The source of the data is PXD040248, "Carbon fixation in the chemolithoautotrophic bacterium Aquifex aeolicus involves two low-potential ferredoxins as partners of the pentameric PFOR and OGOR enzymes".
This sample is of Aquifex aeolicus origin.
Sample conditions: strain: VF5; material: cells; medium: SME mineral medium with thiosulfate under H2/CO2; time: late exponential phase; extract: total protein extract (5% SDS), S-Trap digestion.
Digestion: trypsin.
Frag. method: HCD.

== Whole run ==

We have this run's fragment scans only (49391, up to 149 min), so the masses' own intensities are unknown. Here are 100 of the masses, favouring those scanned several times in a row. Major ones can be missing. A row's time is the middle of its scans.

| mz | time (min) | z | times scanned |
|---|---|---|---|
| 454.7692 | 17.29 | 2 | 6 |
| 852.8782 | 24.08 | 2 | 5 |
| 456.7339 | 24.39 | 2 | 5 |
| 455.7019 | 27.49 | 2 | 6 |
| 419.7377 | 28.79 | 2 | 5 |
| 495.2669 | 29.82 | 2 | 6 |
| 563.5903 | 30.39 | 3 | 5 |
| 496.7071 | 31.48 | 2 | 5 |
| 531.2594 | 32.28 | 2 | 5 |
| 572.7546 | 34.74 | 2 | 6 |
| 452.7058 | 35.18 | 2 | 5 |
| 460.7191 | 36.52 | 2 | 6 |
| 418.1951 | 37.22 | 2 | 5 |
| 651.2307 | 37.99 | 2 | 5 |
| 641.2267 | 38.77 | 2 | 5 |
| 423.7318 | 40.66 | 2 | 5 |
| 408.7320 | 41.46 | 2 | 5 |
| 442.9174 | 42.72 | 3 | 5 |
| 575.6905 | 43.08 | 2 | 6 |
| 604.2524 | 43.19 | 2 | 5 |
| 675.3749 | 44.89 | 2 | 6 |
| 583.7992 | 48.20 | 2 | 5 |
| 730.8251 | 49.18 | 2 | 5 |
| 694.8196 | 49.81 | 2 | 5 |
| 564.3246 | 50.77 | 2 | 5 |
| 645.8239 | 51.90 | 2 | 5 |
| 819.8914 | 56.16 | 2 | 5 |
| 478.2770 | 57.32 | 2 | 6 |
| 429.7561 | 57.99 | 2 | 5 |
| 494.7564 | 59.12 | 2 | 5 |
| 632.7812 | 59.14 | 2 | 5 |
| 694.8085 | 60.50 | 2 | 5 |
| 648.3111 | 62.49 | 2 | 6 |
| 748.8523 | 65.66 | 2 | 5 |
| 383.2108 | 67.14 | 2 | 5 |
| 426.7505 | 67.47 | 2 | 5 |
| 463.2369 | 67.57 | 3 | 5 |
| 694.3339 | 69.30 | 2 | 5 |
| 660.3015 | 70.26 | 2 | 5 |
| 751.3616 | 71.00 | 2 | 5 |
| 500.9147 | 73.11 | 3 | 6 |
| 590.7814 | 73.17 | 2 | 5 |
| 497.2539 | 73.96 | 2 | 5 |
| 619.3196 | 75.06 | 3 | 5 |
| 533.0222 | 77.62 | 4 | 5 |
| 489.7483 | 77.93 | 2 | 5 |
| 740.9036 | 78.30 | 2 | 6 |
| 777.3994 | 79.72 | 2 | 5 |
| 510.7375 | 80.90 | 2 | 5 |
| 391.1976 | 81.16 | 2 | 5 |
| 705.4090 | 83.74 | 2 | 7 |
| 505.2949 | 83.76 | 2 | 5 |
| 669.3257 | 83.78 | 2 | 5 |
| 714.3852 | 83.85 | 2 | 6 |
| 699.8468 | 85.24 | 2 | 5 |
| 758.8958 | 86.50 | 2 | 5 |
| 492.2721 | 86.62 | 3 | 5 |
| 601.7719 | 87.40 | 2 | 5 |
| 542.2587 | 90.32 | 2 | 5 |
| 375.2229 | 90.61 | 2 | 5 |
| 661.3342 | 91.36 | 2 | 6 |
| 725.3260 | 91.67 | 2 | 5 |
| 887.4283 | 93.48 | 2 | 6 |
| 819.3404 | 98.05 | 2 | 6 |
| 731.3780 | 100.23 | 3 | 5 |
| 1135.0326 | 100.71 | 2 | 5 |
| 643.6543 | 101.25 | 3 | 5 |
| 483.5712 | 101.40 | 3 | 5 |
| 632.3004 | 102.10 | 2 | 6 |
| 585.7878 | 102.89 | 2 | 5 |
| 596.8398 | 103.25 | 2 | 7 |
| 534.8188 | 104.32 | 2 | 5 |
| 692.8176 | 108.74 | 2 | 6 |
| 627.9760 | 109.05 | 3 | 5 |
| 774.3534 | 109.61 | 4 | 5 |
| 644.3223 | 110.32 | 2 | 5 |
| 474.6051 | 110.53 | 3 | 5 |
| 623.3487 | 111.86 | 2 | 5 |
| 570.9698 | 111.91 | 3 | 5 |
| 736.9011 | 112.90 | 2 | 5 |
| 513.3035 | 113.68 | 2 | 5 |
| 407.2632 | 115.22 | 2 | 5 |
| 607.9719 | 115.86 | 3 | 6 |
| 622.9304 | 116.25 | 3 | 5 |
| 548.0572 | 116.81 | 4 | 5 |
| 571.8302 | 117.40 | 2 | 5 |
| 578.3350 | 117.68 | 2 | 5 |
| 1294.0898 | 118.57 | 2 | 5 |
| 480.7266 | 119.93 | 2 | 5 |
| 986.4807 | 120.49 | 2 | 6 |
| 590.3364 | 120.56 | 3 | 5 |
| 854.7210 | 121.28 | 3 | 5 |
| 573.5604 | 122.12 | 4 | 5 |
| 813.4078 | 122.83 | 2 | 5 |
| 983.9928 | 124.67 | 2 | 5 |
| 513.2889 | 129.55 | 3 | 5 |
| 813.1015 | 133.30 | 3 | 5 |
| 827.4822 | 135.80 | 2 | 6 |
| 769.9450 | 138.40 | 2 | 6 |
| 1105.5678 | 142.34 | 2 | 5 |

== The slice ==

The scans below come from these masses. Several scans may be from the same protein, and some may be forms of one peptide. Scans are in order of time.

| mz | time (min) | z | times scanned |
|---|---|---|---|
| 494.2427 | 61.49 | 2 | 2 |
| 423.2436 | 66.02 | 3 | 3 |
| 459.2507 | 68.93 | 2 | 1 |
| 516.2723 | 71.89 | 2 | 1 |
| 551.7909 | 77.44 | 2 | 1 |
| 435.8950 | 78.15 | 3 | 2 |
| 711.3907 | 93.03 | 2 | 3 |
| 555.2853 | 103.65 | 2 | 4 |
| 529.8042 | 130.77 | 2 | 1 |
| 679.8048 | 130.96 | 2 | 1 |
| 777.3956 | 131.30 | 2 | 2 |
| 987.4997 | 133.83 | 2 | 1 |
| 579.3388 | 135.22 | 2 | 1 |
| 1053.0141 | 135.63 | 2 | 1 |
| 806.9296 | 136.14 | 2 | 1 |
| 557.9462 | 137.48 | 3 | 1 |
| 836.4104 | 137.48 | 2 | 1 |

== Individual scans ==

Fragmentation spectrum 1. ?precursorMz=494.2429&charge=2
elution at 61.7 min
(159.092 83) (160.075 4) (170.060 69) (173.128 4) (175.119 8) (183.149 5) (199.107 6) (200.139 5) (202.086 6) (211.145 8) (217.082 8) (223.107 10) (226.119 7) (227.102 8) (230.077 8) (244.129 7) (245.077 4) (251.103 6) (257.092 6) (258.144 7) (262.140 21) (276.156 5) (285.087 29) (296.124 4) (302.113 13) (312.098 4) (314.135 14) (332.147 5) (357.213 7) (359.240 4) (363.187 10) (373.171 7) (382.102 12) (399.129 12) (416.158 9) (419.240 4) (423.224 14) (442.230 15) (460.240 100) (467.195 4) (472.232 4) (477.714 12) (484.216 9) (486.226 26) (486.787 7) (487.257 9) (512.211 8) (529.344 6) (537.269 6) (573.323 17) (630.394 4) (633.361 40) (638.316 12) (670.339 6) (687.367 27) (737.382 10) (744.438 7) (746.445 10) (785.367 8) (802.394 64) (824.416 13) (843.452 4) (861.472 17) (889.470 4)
Peak assignments: 223.11: a2, 244.13: y2-H2O, 251.10: b2, 262.14: y2, 373.17: y3-NH3, 537.27: y4, 638.32: y5, 737.38: y6, 824.42: y7
First choice: YSVTFQDK
Match probability: 90%
Protein: Uncharacterized protein (aq_644, O66885)
Probable second peptide in the scan: WDNLPTDK (2+, m/z 494.74): 302.11: b2, 363.19: y3, 416.16: b3, 460.24: y4, 573.32: y5, 687.37: y6, 802.39: y7

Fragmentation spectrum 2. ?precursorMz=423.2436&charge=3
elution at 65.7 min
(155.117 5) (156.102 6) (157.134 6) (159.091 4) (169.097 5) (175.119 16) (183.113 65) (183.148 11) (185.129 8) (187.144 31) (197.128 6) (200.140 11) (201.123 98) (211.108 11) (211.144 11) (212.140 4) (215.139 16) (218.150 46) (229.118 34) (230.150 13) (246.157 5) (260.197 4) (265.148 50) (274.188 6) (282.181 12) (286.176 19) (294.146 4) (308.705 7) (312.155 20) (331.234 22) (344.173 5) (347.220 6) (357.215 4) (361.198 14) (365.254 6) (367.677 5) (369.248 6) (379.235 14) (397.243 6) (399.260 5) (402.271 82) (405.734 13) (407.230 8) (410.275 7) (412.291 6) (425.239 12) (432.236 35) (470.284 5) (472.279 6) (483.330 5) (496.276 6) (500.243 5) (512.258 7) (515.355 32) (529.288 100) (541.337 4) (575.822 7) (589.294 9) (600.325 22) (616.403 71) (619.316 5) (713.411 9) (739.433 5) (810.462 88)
Peak assignments: 157.13: internal-LA-CO, 159.09: W immonium, 169.10: internal-AP, 175.12: y1, 183.15: internal-PL-CO, 185.13: internal-LA, 201.12: a2, 211.11: b2-H2O, 211.14: internal-PL, 212.14: internal-TK-H2O, 229.12: b2, 230.15: internal-TK, 265.15: y4^2, 282.18: internal-PLA, 312.16: b3-H2O, 344.17: y2-NH3, 361.20: y2, 379.24: internal-PLAP, 405.73: y7^2, 410.28: internal-KPLA, 432.24: y3, 512.26: y4-NH3, 529.29: y4, 575.82: y10-H2O^2, 600.33: y5, 713.41: y6, 739.43: b7, 810.46: y7
First choice: VETKPLAPAWR
Match probability: 99%
Protein: Uncharacterized protein (aq_644, O66885)
Probable second peptide in the scan: EVTLAIAK (2+, m/z 422.76): 218.15: y2, 331.23: y3, 402.27: y4, 515.36: y5, 616.40: y6

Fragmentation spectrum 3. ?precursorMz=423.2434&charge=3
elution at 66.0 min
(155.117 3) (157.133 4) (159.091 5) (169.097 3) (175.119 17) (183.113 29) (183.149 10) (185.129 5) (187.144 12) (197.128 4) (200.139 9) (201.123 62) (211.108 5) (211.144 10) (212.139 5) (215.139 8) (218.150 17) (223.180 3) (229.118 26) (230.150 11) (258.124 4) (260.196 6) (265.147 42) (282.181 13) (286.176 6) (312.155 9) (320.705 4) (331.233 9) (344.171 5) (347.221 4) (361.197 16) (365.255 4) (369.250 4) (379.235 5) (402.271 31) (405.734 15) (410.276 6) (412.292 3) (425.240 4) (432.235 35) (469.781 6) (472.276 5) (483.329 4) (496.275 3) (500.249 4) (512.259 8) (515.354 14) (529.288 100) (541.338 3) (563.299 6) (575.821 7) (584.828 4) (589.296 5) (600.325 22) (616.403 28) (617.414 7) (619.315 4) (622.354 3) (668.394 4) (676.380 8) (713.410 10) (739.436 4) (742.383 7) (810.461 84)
The same precursor as scan 2 and at about the same time. Recurring here: scan 2's y2, y3, y4, y4^2, y5, y6, y7 and y7^2.
Peak assignments: 157.13: internal-LA-CO, 159.09: W immonium, 169.10: internal-AP, 175.12: y1, 183.15: internal-PL-CO, 185.13: internal-LA, 201.12: a2, 211.11: b2-H2O, 211.14: internal-PL, 212.14: internal-TK-H2O, 229.12: b2, 230.15: internal-TK, 258.12: internal-AW, 265.15: y4^2, 282.18: internal-PLA, 312.16: b3-H2O, 344.17: y2-NH3, 361.20: y2, 379.24: internal-PLAP, 405.73: y7^2, 410.28: internal-KPLA, 432.24: y3, 469.78: y8^2, 512.26: y4-NH3, 529.29: y4, 575.82: y10-H2O^2, 584.83: y10^2, 600.33: y5, 668.39: b6, 713.41: y6, 739.44: b7, 810.46: y7
First choice: VETKPLAPAWR
Match probability: 99%
Protein: Uncharacterized protein (aq_644, O66885)

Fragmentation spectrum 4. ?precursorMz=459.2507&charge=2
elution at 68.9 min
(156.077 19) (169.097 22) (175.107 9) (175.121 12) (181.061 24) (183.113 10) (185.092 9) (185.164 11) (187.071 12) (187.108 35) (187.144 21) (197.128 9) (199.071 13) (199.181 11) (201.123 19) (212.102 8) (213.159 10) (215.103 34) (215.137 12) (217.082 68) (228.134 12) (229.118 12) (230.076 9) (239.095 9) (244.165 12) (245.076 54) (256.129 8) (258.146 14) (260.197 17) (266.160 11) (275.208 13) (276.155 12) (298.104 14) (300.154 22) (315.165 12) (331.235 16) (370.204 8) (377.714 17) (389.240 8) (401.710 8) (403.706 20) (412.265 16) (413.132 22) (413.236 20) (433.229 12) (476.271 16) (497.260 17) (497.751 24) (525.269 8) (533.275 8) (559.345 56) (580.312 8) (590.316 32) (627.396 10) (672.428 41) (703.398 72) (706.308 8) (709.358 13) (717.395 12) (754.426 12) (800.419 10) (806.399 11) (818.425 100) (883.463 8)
Peak assignments: 187.11: a2, 215.10: b2, 258.15: y2-H2O, 276.16: y2, 315.17: internal-LNS, 389.24: y3, 476.27: y4, 590.32: y5, 703.40: y6, 800.42: y7-H2O, 818.43: y7
First choice: VDLNSLEK
Match probability: 99%
Protein: Uncharacterized protein (aq_644, O66885)

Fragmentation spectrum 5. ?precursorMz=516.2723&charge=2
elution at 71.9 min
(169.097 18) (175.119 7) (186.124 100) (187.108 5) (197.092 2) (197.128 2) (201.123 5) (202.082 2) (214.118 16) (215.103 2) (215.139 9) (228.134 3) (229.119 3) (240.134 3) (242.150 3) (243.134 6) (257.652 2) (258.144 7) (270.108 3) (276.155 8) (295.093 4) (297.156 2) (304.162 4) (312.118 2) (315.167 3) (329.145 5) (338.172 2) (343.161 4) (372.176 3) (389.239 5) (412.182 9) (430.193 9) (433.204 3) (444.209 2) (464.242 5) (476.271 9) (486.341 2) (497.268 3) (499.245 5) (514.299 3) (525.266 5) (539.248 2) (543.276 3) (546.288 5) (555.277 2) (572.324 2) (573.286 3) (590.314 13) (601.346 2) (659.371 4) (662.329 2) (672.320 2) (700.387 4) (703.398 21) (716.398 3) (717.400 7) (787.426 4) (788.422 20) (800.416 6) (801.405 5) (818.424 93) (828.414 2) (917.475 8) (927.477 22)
Against scan 4, the neutral mass is about 114.04 Da heavier. The peaks in common include that scan's y2, y3, y4, y5, y6 and y7. Shifted by that mass: scan 4's b2 to 329.15 (b3 here).
Peak assignments: 186.12: a2, 187.11: internal-VD-CO, 197.09: b2-NH3, 201.12: internal-SL, 202.08: internal-NS, 214.12: b2, 215.10: internal-VD, 215.14: internal-LE-CO, 228.13: internal-LN, 229.12: internal-DL, 243.13: internal-LE, 258.14: y2-H2O, 276.16: y2, 297.16: internal-LNS-H2O, 312.12: b3-NH3, 315.17: internal-LNS, 329.15: b3, 343.16: internal-DLN, 389.24: y3, 430.19: internal-DLNS, 444.21: internal-NSLE, 476.27: y4, 539.25: b5-NH3, 573.29: y5-NH3, 590.31: y5, 703.40: y6, 800.42: y7-H2O, 801.41: y7-NH3, 818.42: y7
First choice: NVDLNSLEK
Match probability: 99%
Protein: Uncharacterized protein (aq_644, O66885)

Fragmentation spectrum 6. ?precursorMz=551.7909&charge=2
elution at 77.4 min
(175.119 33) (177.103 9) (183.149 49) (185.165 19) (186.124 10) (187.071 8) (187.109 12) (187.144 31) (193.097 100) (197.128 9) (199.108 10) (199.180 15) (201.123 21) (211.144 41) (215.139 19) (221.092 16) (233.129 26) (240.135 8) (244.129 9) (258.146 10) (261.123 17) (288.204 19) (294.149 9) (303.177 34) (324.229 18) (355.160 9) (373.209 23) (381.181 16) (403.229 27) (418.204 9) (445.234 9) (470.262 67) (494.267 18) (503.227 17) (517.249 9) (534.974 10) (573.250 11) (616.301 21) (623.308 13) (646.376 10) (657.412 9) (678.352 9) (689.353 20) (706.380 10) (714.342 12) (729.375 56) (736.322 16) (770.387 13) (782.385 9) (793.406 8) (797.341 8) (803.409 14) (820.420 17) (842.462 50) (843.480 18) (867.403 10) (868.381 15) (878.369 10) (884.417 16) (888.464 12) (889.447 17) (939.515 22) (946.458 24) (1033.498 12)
Peak assignments: 233.13: a2, 244.13: y4^2, 258.15: y2-H2O, 261.12: b2, 324.23: internal-PLL, 373.21: y3, 470.26: y8^2, 729.38: y6, 842.46: y7, 939.52: y8
First choice: YPLLENPEK
Match probability: 99%
Protein: Uncharacterized protein aq_aa25 (aq_aa25, O66416)
Probable second peptide in the scan: GYNFELSM[Oxidation]K (2+, m/z 552.75): 221.09: b2, 294.15: y2, 381.18: y3, 494.27: y4, 623.31: y5, 884.42: y7

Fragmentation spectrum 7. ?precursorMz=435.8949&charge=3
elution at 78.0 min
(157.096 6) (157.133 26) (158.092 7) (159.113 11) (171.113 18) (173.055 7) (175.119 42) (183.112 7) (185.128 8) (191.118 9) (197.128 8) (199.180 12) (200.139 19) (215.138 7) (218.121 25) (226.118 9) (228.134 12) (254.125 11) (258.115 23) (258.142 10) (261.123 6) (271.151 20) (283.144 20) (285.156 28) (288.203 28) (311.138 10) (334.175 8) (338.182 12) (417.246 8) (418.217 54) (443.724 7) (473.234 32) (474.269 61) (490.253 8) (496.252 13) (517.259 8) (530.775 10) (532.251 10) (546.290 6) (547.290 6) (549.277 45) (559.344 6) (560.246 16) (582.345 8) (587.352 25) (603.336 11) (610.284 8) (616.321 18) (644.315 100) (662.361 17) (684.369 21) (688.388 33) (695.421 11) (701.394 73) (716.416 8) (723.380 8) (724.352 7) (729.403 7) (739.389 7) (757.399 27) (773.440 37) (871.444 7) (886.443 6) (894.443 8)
Peak assignments: 158.09: y1-NH3, 175.12: y1, 218.12: y3^2, 254.13: b2-NH3, 258.14: b4^2, 271.15: b2, 338.18: y2, 418.22: b3, 532.25: y4-NH3, 549.28: y4, 616.32: a5, 644.32: b5, 662.36: y5, 729.40: a6, 739.39: b6-H2O, 757.40: b6, 871.44: b7
First choice: NRFPELNPYR
Match probability: 99%
Protein: Uncharacterized protein (aq_644, O66885)
Probable second peptide in the scan: GINLGEIR (2+, m/z 436.25): 171.11: b2, 285.16: b3, 288.20: y2, 417.25: y3, 474.27: y4, 587.35: y5, 701.39: y6

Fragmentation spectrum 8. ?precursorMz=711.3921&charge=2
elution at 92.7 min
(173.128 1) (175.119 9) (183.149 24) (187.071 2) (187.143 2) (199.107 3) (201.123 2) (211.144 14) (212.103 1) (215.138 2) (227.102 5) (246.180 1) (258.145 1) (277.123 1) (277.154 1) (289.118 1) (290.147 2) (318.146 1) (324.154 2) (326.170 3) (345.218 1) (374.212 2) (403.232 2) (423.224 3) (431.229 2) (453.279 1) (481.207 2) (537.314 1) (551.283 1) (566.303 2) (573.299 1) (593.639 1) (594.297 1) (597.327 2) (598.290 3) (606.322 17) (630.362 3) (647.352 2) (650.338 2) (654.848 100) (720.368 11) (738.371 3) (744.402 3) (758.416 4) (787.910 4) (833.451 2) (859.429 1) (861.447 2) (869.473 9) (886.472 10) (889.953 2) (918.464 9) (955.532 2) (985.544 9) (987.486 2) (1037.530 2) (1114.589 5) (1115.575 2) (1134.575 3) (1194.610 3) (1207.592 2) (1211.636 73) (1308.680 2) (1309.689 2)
Peak assignments: 175.12: y1, 183.15: a2, 199.11: internal-PE-CO, 211.14: b2, 227.10: internal-PE, 290.15: y2, 324.15: internal-PPE, 326.17: internal-PEV, 403.23: y3, 423.22: internal-PPEV, 551.28: internal-PPEVQ, 606.32: y10^2, 630.36: y5, 654.85: y11^2, 758.42: y6, 886.47: y7, 985.54: y8, 1114.59: y9, 1194.61: y10-NH3, 1211.64: y10, 1308.68: y11, 1309.69: y11+i
First choice: LPPEVQQNIIDR
Match probability: 99%
Protein: Uncharacterized protein (aq_644, O66885)

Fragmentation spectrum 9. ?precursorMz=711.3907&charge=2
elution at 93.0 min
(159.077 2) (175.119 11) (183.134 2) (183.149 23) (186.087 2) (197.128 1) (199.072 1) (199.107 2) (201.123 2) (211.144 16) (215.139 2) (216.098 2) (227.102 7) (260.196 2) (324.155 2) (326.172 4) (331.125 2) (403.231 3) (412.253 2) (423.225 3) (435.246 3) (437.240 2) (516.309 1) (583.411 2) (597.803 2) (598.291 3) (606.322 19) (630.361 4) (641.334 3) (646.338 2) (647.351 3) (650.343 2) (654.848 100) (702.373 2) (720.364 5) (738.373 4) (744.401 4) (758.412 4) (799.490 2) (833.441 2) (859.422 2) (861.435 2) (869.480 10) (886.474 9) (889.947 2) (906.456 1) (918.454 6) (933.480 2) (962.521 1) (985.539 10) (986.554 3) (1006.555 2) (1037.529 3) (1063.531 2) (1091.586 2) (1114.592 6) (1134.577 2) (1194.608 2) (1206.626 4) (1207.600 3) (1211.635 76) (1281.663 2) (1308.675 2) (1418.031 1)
The same precursor as scan 8 and at about the same time. Shared peaks include that scan's y6, y7, y8, y9, y10, y10^2, y11 and y11^2.
Peak assignments: 175.12: y1, 183.15: a2, 199.11: internal-PE-CO, 211.14: b2, 227.10: internal-PE, 324.16: internal-PPE, 326.17: internal-PEV, 403.23: y3, 423.23: internal-PPEV, 437.24: b4, 516.31: y4, 597.80: y10-NH3^2, 606.32: y10^2, 630.36: y5, 646.34: y11-NH3^2, 654.85: y11^2, 758.41: y6, 886.47: y7, 906.46: b8, 985.54: y8, 1114.59: y9, 1194.61: y10-NH3, 1211.64: y10, 1308.68: y11
First choice: LPPEVQQNIIDR
Match probability: 99%
Protein: Uncharacterized protein (aq_644, O66885)

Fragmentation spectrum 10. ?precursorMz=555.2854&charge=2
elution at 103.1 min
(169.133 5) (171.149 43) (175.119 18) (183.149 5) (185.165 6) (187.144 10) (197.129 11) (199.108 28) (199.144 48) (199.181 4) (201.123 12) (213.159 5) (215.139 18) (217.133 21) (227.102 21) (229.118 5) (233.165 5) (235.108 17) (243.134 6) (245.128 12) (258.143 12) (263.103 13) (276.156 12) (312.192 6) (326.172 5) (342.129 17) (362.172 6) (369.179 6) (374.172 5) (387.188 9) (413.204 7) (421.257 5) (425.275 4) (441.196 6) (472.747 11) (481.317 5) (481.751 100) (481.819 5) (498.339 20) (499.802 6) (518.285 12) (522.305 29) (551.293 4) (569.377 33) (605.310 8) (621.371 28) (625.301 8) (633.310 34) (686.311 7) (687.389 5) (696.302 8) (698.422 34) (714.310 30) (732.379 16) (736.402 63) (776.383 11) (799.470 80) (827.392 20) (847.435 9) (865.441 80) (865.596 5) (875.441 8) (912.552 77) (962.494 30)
Peak assignments: 175.12: y1, 217.13: a2, 245.13: b2, 342.13: internal-PED, 374.17: b3, 421.26: y3, 441.20: internal-PEDV, 472.75: y8-H2O^2, 481.75: y8^2, 522.31: y4, 621.37: y5, 736.40: y6, 847.44: y7-H2O, 865.44: y7, 962.49: y8
First choice: FPEDVTFVR
Match probability: 99%
Protein: Uncharacterized protein (aq_644, O66885)

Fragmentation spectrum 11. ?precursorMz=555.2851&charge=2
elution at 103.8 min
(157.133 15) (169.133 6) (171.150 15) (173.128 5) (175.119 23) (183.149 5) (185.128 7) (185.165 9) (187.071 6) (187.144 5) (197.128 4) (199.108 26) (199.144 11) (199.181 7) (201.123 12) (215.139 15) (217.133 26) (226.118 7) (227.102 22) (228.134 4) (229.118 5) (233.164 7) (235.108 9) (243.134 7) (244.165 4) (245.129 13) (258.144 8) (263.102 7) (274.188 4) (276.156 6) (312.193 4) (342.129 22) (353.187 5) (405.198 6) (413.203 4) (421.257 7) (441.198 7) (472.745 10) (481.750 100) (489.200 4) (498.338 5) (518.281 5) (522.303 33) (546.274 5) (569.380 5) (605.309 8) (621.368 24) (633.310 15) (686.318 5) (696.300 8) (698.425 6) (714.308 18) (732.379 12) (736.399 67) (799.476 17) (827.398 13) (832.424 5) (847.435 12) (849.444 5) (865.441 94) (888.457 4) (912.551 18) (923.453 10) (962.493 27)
The same precursor as scan 10. The peaks in common include scan 10's y1, y3, y4, y5, y6, y7, y8 and y8^2.
Peak assignments: 173.13: internal-VT-CO, 175.12: y1, 199.11: internal-PE-CO, 201.12: internal-VT, 217.13: a2, 227.10: internal-PE, 245.13: b2, 274.19: y2, 342.13: internal-PED, 421.26: y3, 441.20: internal-PEDV, 472.75: y8-H2O^2, 481.75: y8^2, 489.20: b4, 522.30: y4, 546.27: prec-H2O^2, 621.37: y5, 736.40: y6, 847.44: y7-H2O, 865.44: y7, 962.49: y8
First choice: FPEDVTFVR
Match probability: 99%
Protein: Uncharacterized protein (aq_644, O66885)

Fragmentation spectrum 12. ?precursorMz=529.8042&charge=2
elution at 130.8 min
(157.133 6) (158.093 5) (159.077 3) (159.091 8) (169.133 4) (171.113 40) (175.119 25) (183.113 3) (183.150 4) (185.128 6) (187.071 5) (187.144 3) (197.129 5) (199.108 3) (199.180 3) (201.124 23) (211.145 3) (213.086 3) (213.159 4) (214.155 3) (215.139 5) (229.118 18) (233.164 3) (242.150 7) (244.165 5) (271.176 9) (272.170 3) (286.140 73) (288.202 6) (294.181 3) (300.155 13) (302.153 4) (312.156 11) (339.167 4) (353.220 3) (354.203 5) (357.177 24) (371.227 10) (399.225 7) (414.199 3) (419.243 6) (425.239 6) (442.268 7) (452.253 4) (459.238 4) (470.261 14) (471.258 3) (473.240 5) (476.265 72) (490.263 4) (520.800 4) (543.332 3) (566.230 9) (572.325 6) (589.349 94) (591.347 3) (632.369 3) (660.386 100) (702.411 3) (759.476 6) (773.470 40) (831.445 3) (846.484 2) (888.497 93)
Peak assignments: 157.13: internal-LA-CO, 158.09: y1-NH3, 171.11: b2, 175.12: y1, 185.13: internal-LA, 201.12: internal-ID-CO, 229.12: internal-ID, 242.15: internal-ALG, 271.18: y2-NH3, 286.14: b3, 288.20: y2, 300.16: internal-DLA, 302.15: internal-LGM, 371.23: a4, 399.23: b4, 419.24: y3, 442.27: a5, 452.25: b5-H2O, 459.24: y4-NH3, 470.26: b5, 476.27: y4, 520.80: prec-H2O^2, 572.33: y5-NH3, 589.35: y5, 660.39: y6, 773.47: y7, 888.50: y8
First choice: GIDLALGMLR
Match probability: 99%
Protein: Methyltransferase type 11 domain-containing protein (aq_338, O66670)

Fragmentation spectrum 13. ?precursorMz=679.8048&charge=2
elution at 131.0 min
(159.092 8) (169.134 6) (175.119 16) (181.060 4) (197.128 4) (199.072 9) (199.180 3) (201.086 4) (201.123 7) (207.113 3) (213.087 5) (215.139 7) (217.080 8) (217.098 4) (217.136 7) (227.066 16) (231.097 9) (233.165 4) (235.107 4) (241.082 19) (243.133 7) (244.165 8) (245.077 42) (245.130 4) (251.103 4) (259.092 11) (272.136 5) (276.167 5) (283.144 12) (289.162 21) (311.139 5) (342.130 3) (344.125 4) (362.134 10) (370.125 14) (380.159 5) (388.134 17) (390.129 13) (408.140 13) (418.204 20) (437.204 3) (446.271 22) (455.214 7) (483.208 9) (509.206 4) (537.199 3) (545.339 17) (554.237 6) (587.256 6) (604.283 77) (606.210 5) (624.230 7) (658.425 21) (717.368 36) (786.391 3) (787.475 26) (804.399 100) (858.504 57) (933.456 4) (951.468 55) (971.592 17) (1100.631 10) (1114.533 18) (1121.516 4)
Peak assignments: 159.09: W immonium, 175.12: y1, 201.12: internal-SI, 207.11: internal-FS-CO, 217.08: a2, 217.10: internal-FS-H2O, 227.07: b2-H2O, 235.11: internal-FS, 245.08: b2, 272.14: y2-NH3, 283.14: internal-YF-CO, 289.16: y2, 311.14: internal-YF, 390.13: b3-H2O, 408.14: b3, 418.20: y3, 537.20: b4-H2O, 587.26: y4-NH3, 604.28: y4, 624.23: b5-H2O, 717.37: y5, 786.39: y6-H2O, 804.40: y6, 933.46: y7-H2O, 951.47: y7, 1114.53: y8
First choice: EDYFSIWENR
Match probability: 99%
Protein: Uncharacterized protein (aq_644, O66885)

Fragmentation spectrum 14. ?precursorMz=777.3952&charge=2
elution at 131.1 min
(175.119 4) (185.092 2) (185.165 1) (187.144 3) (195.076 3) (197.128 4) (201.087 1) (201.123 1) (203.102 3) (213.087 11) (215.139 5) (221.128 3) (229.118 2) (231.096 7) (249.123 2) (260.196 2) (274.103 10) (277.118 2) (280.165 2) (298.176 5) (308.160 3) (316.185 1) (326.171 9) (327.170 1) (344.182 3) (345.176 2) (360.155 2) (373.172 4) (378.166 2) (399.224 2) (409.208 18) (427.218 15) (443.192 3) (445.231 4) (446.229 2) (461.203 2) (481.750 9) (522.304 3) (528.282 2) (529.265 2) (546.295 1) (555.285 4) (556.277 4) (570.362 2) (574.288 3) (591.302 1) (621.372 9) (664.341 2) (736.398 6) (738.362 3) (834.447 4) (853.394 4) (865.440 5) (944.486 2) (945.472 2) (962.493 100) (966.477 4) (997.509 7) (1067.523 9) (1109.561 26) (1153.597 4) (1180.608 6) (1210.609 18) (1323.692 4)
Relative to scan 10, this peptide measures about 444.22 Da heavier. Shared peaks include that scan's y1, y4, y5, y6, y7, y8 and y8^2.
Peak assignments: 175.12: y1, 187.14: internal-TL-CO, 197.13: internal-TL-H2O, 201.12: internal-VT, 203.10: a2, 213.09: b2-H2O, 215.14: internal-TL, 221.13: internal-TF-CO, 231.10: b2, 249.12: internal-TF, 316.19: a3, 326.17: b3-H2O, 344.18: b3, 427.22: b4-H2O, 445.23: b4, 481.75: y8^2, 522.30: y4, 555.29: y9^2, 574.29: b5-H2O, 621.37: y5, 736.40: y6, 865.44: y7, 944.49: y8-H2O, 945.47: y8-NH3, 962.49: y8, 1109.56: y9, 1210.61: y10, 1323.69: y11
First choice: ETLTFPEDVTFVR
Match probability: 99%
Protein: Uncharacterized protein (aq_644, O66885)

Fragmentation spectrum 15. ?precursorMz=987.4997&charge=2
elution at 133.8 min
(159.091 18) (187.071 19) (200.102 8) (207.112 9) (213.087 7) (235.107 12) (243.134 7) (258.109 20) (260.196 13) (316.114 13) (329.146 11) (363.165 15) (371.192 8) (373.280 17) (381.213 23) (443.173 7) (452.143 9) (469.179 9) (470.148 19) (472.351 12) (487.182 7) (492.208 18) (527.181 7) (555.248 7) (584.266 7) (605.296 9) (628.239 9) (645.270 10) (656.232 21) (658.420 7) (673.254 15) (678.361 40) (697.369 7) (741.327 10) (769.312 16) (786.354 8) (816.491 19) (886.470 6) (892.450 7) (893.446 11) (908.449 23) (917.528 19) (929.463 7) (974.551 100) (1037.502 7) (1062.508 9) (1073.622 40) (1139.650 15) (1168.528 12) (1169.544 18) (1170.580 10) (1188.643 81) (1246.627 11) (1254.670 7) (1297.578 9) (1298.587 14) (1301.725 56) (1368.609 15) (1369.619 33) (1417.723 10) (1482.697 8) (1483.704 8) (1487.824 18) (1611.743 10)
Peak assignments: 159.09: W immonium, 187.07: b2, 260.20: y2, 316.11: b3, 373.28: y3, 470.15: b5-NH3, 472.35: y4, 487.18: b5, 656.23: b6-NH3, 658.42: y6, 673.25: b6, 769.31: b7-NH3, 786.35: b7, 816.49: y8, 917.53: y9, 974.55: y10, 1073.62: y11, 1188.64: y12, 1298.59: b13-H2O, 1301.73: y13, 1487.82: y14
First choice: GEEGNWLDVGTGTGEVLLK
Match probability: 90%
Protein: Methyltransferase type 11 domain-containing protein (aq_338, O66670)

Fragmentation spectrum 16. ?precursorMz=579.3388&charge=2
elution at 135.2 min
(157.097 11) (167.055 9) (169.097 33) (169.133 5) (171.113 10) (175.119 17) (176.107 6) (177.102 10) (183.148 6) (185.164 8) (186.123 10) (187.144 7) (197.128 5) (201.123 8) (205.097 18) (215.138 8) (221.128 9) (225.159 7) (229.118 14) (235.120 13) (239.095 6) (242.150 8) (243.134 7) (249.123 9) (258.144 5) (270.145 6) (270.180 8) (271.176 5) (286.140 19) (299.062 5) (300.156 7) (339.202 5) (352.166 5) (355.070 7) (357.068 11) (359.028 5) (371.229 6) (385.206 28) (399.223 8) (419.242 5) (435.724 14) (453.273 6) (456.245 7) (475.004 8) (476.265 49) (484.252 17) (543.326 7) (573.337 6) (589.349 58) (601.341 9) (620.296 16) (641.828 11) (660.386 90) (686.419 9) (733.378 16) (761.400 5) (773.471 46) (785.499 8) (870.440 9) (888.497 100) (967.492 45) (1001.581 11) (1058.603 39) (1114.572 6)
Compared with scan 12, the neutral mass is about 99.07 Da heavier. The peaks in common include that scan's y1, y3, y4, y5, y6, y7 and y8. Moved by the same mass: scan 12's b2 to 270.18 (b3 here), b3 to 385.21 (b4 here).
Peak assignments: 157.10: b2, 171.11: internal-GI, 175.12: y1, 201.12: internal-ID-CO, 229.12: internal-ID, 242.15: internal-ALG, 270.18: b3, 271.18: y2-NH3, 286.14: internal-GID, 300.16: internal-DLA, 385.21: b4, 399.22: internal-GIDL, 419.24: y3, 476.27: y4, 589.35: y5, 660.39: y6, 773.47: y7, 888.50: y8, 1001.58: y9, 1058.60: y10
First choice: VGIDLALGMLR
Match probability: 99%
Protein: Methyltransferase type 11 domain-containing protein (aq_338, O66670)
Probable second peptide in the scan: GVTLVIEGVLR (2+, m/z 578.36): 258.14: b3, 371.23: b4, 573.34: y5, 686.42: y6

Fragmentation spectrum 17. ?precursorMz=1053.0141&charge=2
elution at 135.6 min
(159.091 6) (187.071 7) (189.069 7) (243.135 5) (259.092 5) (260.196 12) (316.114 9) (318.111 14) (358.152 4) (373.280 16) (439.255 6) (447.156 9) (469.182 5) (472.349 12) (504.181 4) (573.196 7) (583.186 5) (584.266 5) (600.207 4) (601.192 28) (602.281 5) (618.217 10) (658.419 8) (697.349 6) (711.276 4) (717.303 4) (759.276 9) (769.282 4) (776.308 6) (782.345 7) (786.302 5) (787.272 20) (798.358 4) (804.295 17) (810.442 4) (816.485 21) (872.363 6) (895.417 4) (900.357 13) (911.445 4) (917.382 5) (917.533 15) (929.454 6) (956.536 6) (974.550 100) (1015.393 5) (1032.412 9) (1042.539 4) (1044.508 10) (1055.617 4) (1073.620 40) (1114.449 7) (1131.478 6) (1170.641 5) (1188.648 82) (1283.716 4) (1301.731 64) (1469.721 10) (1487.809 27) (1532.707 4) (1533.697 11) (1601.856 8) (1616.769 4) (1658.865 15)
Against scan 15, the neutral mass is about 131.03 Da heavier. Recurring here: scan 15's y6, y8, y9, y10, y11, y12, y13 and y14. Shifted by that mass: that scan's b5 to 618.22 (b6 here), b6 to 804.30 (b7 here), b7 to 917.38 (b8 here).
Peak assignments: 159.09: W immonium, 187.07: internal-GE, 189.07: b2, 259.09: internal-EE, 260.20: y2, 316.11: internal-GEE, 318.11: b3, 358.15: internal-GNW, 373.28: y3, 447.16: b4, 472.35: y4, 504.18: b5, 600.21: b6-H2O, 601.19: b6-NH3, 618.22: b6, 658.42: y6, 776.31: a7, 787.27: b7-NH3, 804.30: b7, 816.49: y8, 900.36: b8-NH3, 917.38: b8, 917.53: y9, 956.54: y10-H2O, 974.55: y10, 1015.39: b9-NH3, 1032.41: b9, 1044.51: prec-NH3^2, 1055.62: y11-H2O, 1073.62: y11, 1114.45: b10-NH3, 1131.48: b10, 1170.64: y12-H2O, 1188.65: y12, 1283.72: y13-H2O, 1301.73: y13, 1487.81: y14, 1601.86: y15, 1658.87: y16
First choice: MGEEGNWLDVGTGTGEVLLK
Match probability: 99%
Protein: Methyltransferase type 11 domain-containing protein (aq_338, O66670)

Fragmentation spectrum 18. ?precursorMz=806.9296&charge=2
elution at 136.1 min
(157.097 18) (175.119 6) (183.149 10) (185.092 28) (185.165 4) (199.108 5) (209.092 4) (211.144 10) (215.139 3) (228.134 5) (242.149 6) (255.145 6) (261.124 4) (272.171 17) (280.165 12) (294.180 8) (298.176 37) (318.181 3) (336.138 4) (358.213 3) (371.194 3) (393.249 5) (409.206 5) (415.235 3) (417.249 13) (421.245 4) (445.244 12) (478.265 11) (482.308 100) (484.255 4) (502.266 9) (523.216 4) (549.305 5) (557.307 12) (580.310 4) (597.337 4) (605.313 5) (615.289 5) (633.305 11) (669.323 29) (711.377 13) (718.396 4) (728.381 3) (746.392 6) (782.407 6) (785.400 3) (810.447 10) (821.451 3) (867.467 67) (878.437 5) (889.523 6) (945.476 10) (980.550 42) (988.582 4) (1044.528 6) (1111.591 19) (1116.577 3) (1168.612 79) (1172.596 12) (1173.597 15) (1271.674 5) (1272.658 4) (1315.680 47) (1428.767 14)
Peak assignments: 157.10: a2, 175.12: y1, 183.15: internal-PL-CO, 185.09: b2, 211.14: internal-PL, 255.15: y2-NH3, 272.17: y2, 280.17: b3-H2O, 298.18: b3, 318.18: internal-LFG, 336.14: internal-FGM, 358.21: internal-PLF, 415.24: internal-PLFG, 417.25: a4, 445.24: b4, 482.31: y4, 484.26: b5-H2O, 502.27: b5, 580.31: y5-NH3, 597.34: y5, 605.31: a6, 615.29: b6-H2O, 633.31: b6, 711.38: y6, 718.40: a7, 728.38: b7-H2O, 746.39: b7, 785.40: b8-H2O, 810.45: y7, 867.47: y8, 980.55: y9, 1111.59: y10, 1168.61: y11, 1315.68: y12, 1428.77: y13
First choice: SPLFGMLGVNDPIPR
Match probability: 99%
Protein: Uncharacterized protein (aq_644, O66885)

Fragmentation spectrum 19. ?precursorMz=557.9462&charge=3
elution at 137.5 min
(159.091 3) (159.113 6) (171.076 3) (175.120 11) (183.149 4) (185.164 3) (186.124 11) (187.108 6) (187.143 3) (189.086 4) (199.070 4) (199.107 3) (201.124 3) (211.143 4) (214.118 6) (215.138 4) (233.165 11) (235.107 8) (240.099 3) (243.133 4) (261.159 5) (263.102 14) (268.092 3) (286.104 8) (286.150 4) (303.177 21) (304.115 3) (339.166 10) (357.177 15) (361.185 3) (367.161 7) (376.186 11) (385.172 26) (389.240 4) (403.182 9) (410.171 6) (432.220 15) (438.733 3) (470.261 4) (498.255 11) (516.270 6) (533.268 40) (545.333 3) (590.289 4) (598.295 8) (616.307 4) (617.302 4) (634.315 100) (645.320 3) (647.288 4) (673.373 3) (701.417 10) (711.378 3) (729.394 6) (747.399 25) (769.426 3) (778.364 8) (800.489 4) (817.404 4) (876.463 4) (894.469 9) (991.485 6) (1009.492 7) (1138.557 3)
Peak assignments: 159.11: internal-SV-CO, 175.12: y1, 187.11: internal-SV, 187.14: internal-LT-CO, 189.09: a2, 199.07: b2-H2O, 215.14: internal-LT, 233.17: internal-IF-CO, 235.11: internal-FD-CO, 261.16: internal-IF, 263.10: internal-FD, 286.10: b3-H2O, 286.15: y2-NH3, 303.18: y2, 304.12: b3, 376.19: internal-IFD, 385.17: b4-H2O, 403.18: b4, 410.17: internal-FDF, 432.22: y3, 438.73: y7-H2O^2, 498.26: b5-H2O, 516.27: b5, 533.27: y4, 616.31: y5-H2O, 634.32: y5, 645.32: b6-H2O, 729.39: y6-H2O, 747.40: y6, 778.36: b7, 876.46: y7-H2O, 894.47: y7, 991.49: y8-H2O, 1009.49: y8, 1138.56: y9-H2O
First choice: ESSVIFDFLTTEQR
Match probability: 99%
Protein: Uncharacterized protein (aq_644, O66885)

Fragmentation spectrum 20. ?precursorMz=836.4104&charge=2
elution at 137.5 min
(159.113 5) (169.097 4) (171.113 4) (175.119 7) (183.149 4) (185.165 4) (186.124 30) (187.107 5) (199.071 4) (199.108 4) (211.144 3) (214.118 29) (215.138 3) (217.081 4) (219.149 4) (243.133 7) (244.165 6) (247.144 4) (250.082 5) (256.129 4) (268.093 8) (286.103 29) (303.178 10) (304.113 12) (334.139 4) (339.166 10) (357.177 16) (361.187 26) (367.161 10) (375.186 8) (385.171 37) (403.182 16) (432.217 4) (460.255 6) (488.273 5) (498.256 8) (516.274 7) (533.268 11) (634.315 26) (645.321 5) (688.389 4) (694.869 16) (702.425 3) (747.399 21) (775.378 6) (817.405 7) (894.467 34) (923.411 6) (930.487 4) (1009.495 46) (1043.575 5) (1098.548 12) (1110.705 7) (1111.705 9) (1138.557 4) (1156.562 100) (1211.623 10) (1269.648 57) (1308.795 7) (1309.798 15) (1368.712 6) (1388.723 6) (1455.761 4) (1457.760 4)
Same neutral mass as scan 19, at another charge and at about the same time. The peaks in common include scan 19's y1, y2, y3, y4, y5, y6, y7 and y8.
Peak assignments: 159.11: internal-SV-CO, 169.10: internal-SV-H2O, 175.12: y1, 187.11: internal-SV, 199.07: b2-H2O, 215.14: internal-LT, 217.08: b2, 286.10: b3-H2O, 303.18: y2, 304.11: b3, 375.19: a4, 385.17: b4-H2O, 403.18: b4, 432.22: y3, 498.26: b5-H2O, 533.27: y4, 634.32: y5, 645.32: b6-H2O, 747.40: y6, 894.47: y7, 1009.50: y8, 1138.56: y9-H2O, 1156.56: y9, 1269.65: y10, 1368.71: y11
First choice: ESSVIFDFLTTEQR
Match probability: 90%
Protein: Uncharacterized protein (aq_644, O66885)

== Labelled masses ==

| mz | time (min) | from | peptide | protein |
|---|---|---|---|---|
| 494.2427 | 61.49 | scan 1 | YSVTFQDK | Uncharacterized protein (O66885) |
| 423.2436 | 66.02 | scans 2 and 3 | VETKPLAPAWR | Uncharacterized protein (O66885) |
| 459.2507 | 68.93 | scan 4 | VDLNSLEK | Uncharacterized protein (O66885) |
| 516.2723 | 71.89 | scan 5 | NVDLNSLEK | Uncharacterized protein (O66885) |
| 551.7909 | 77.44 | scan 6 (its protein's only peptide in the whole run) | YPLLENPEK | aq_aa25 (rests on one peptide) |
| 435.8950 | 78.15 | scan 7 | NRFPELNPYR | Uncharacterized protein (O66885) |
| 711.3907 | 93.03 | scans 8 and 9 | LPPEVQQNIIDR | Uncharacterized protein (O66885) |
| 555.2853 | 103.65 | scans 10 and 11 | FPEDVTFVR | Uncharacterized protein (O66885) |
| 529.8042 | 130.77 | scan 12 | GIDLALGMLR | Methyltransferase type 11 domain-containing protein (O66670) |
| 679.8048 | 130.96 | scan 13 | EDYFSIWENR | Uncharacterized protein (O66885) |
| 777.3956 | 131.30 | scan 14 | ETLTFPEDVTFVR | Uncharacterized protein (O66885) |
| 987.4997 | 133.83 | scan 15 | GEEGNWLDVGTGTGEVLLK | Methyltransferase type 11 domain-containing protein (O66670) |
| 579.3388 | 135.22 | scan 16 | VGIDLALGMLR | Methyltransferase type 11 domain-containing protein (O66670) |
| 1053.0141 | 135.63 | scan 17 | MGEEGNWLDVGTGTGEVLLK | Methyltransferase type 11 domain-containing protein (O66670) |
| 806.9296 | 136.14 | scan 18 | SPLFGMLGVNDPIPR | Uncharacterized protein (O66885) |
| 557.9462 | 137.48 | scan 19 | ESSVIFDFLTTEQR | Uncharacterized protein (O66885) |
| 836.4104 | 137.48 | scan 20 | ESSVIFDFLTTEQR | Uncharacterized protein (O66885) |

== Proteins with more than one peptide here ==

- Scans 1, 2, 3, 4, 5, 7, 8, 9, 10, 11, 13, 14, 18, 19 and 20: 11 peptides of Uncharacterized protein (aq_644, O66885). These scans cover residues 20-29, 32-41, 50-60, 75-86, 91-113, 136-162 and 190-198 of its 227 residues.
- Scans 12, 15, 16 and 17: 4 peptides of Methyltransferase type 11 domain-containing protein (aq_338, O66670). These scans cover residues 41-60 and 68-78 of its 217 residues.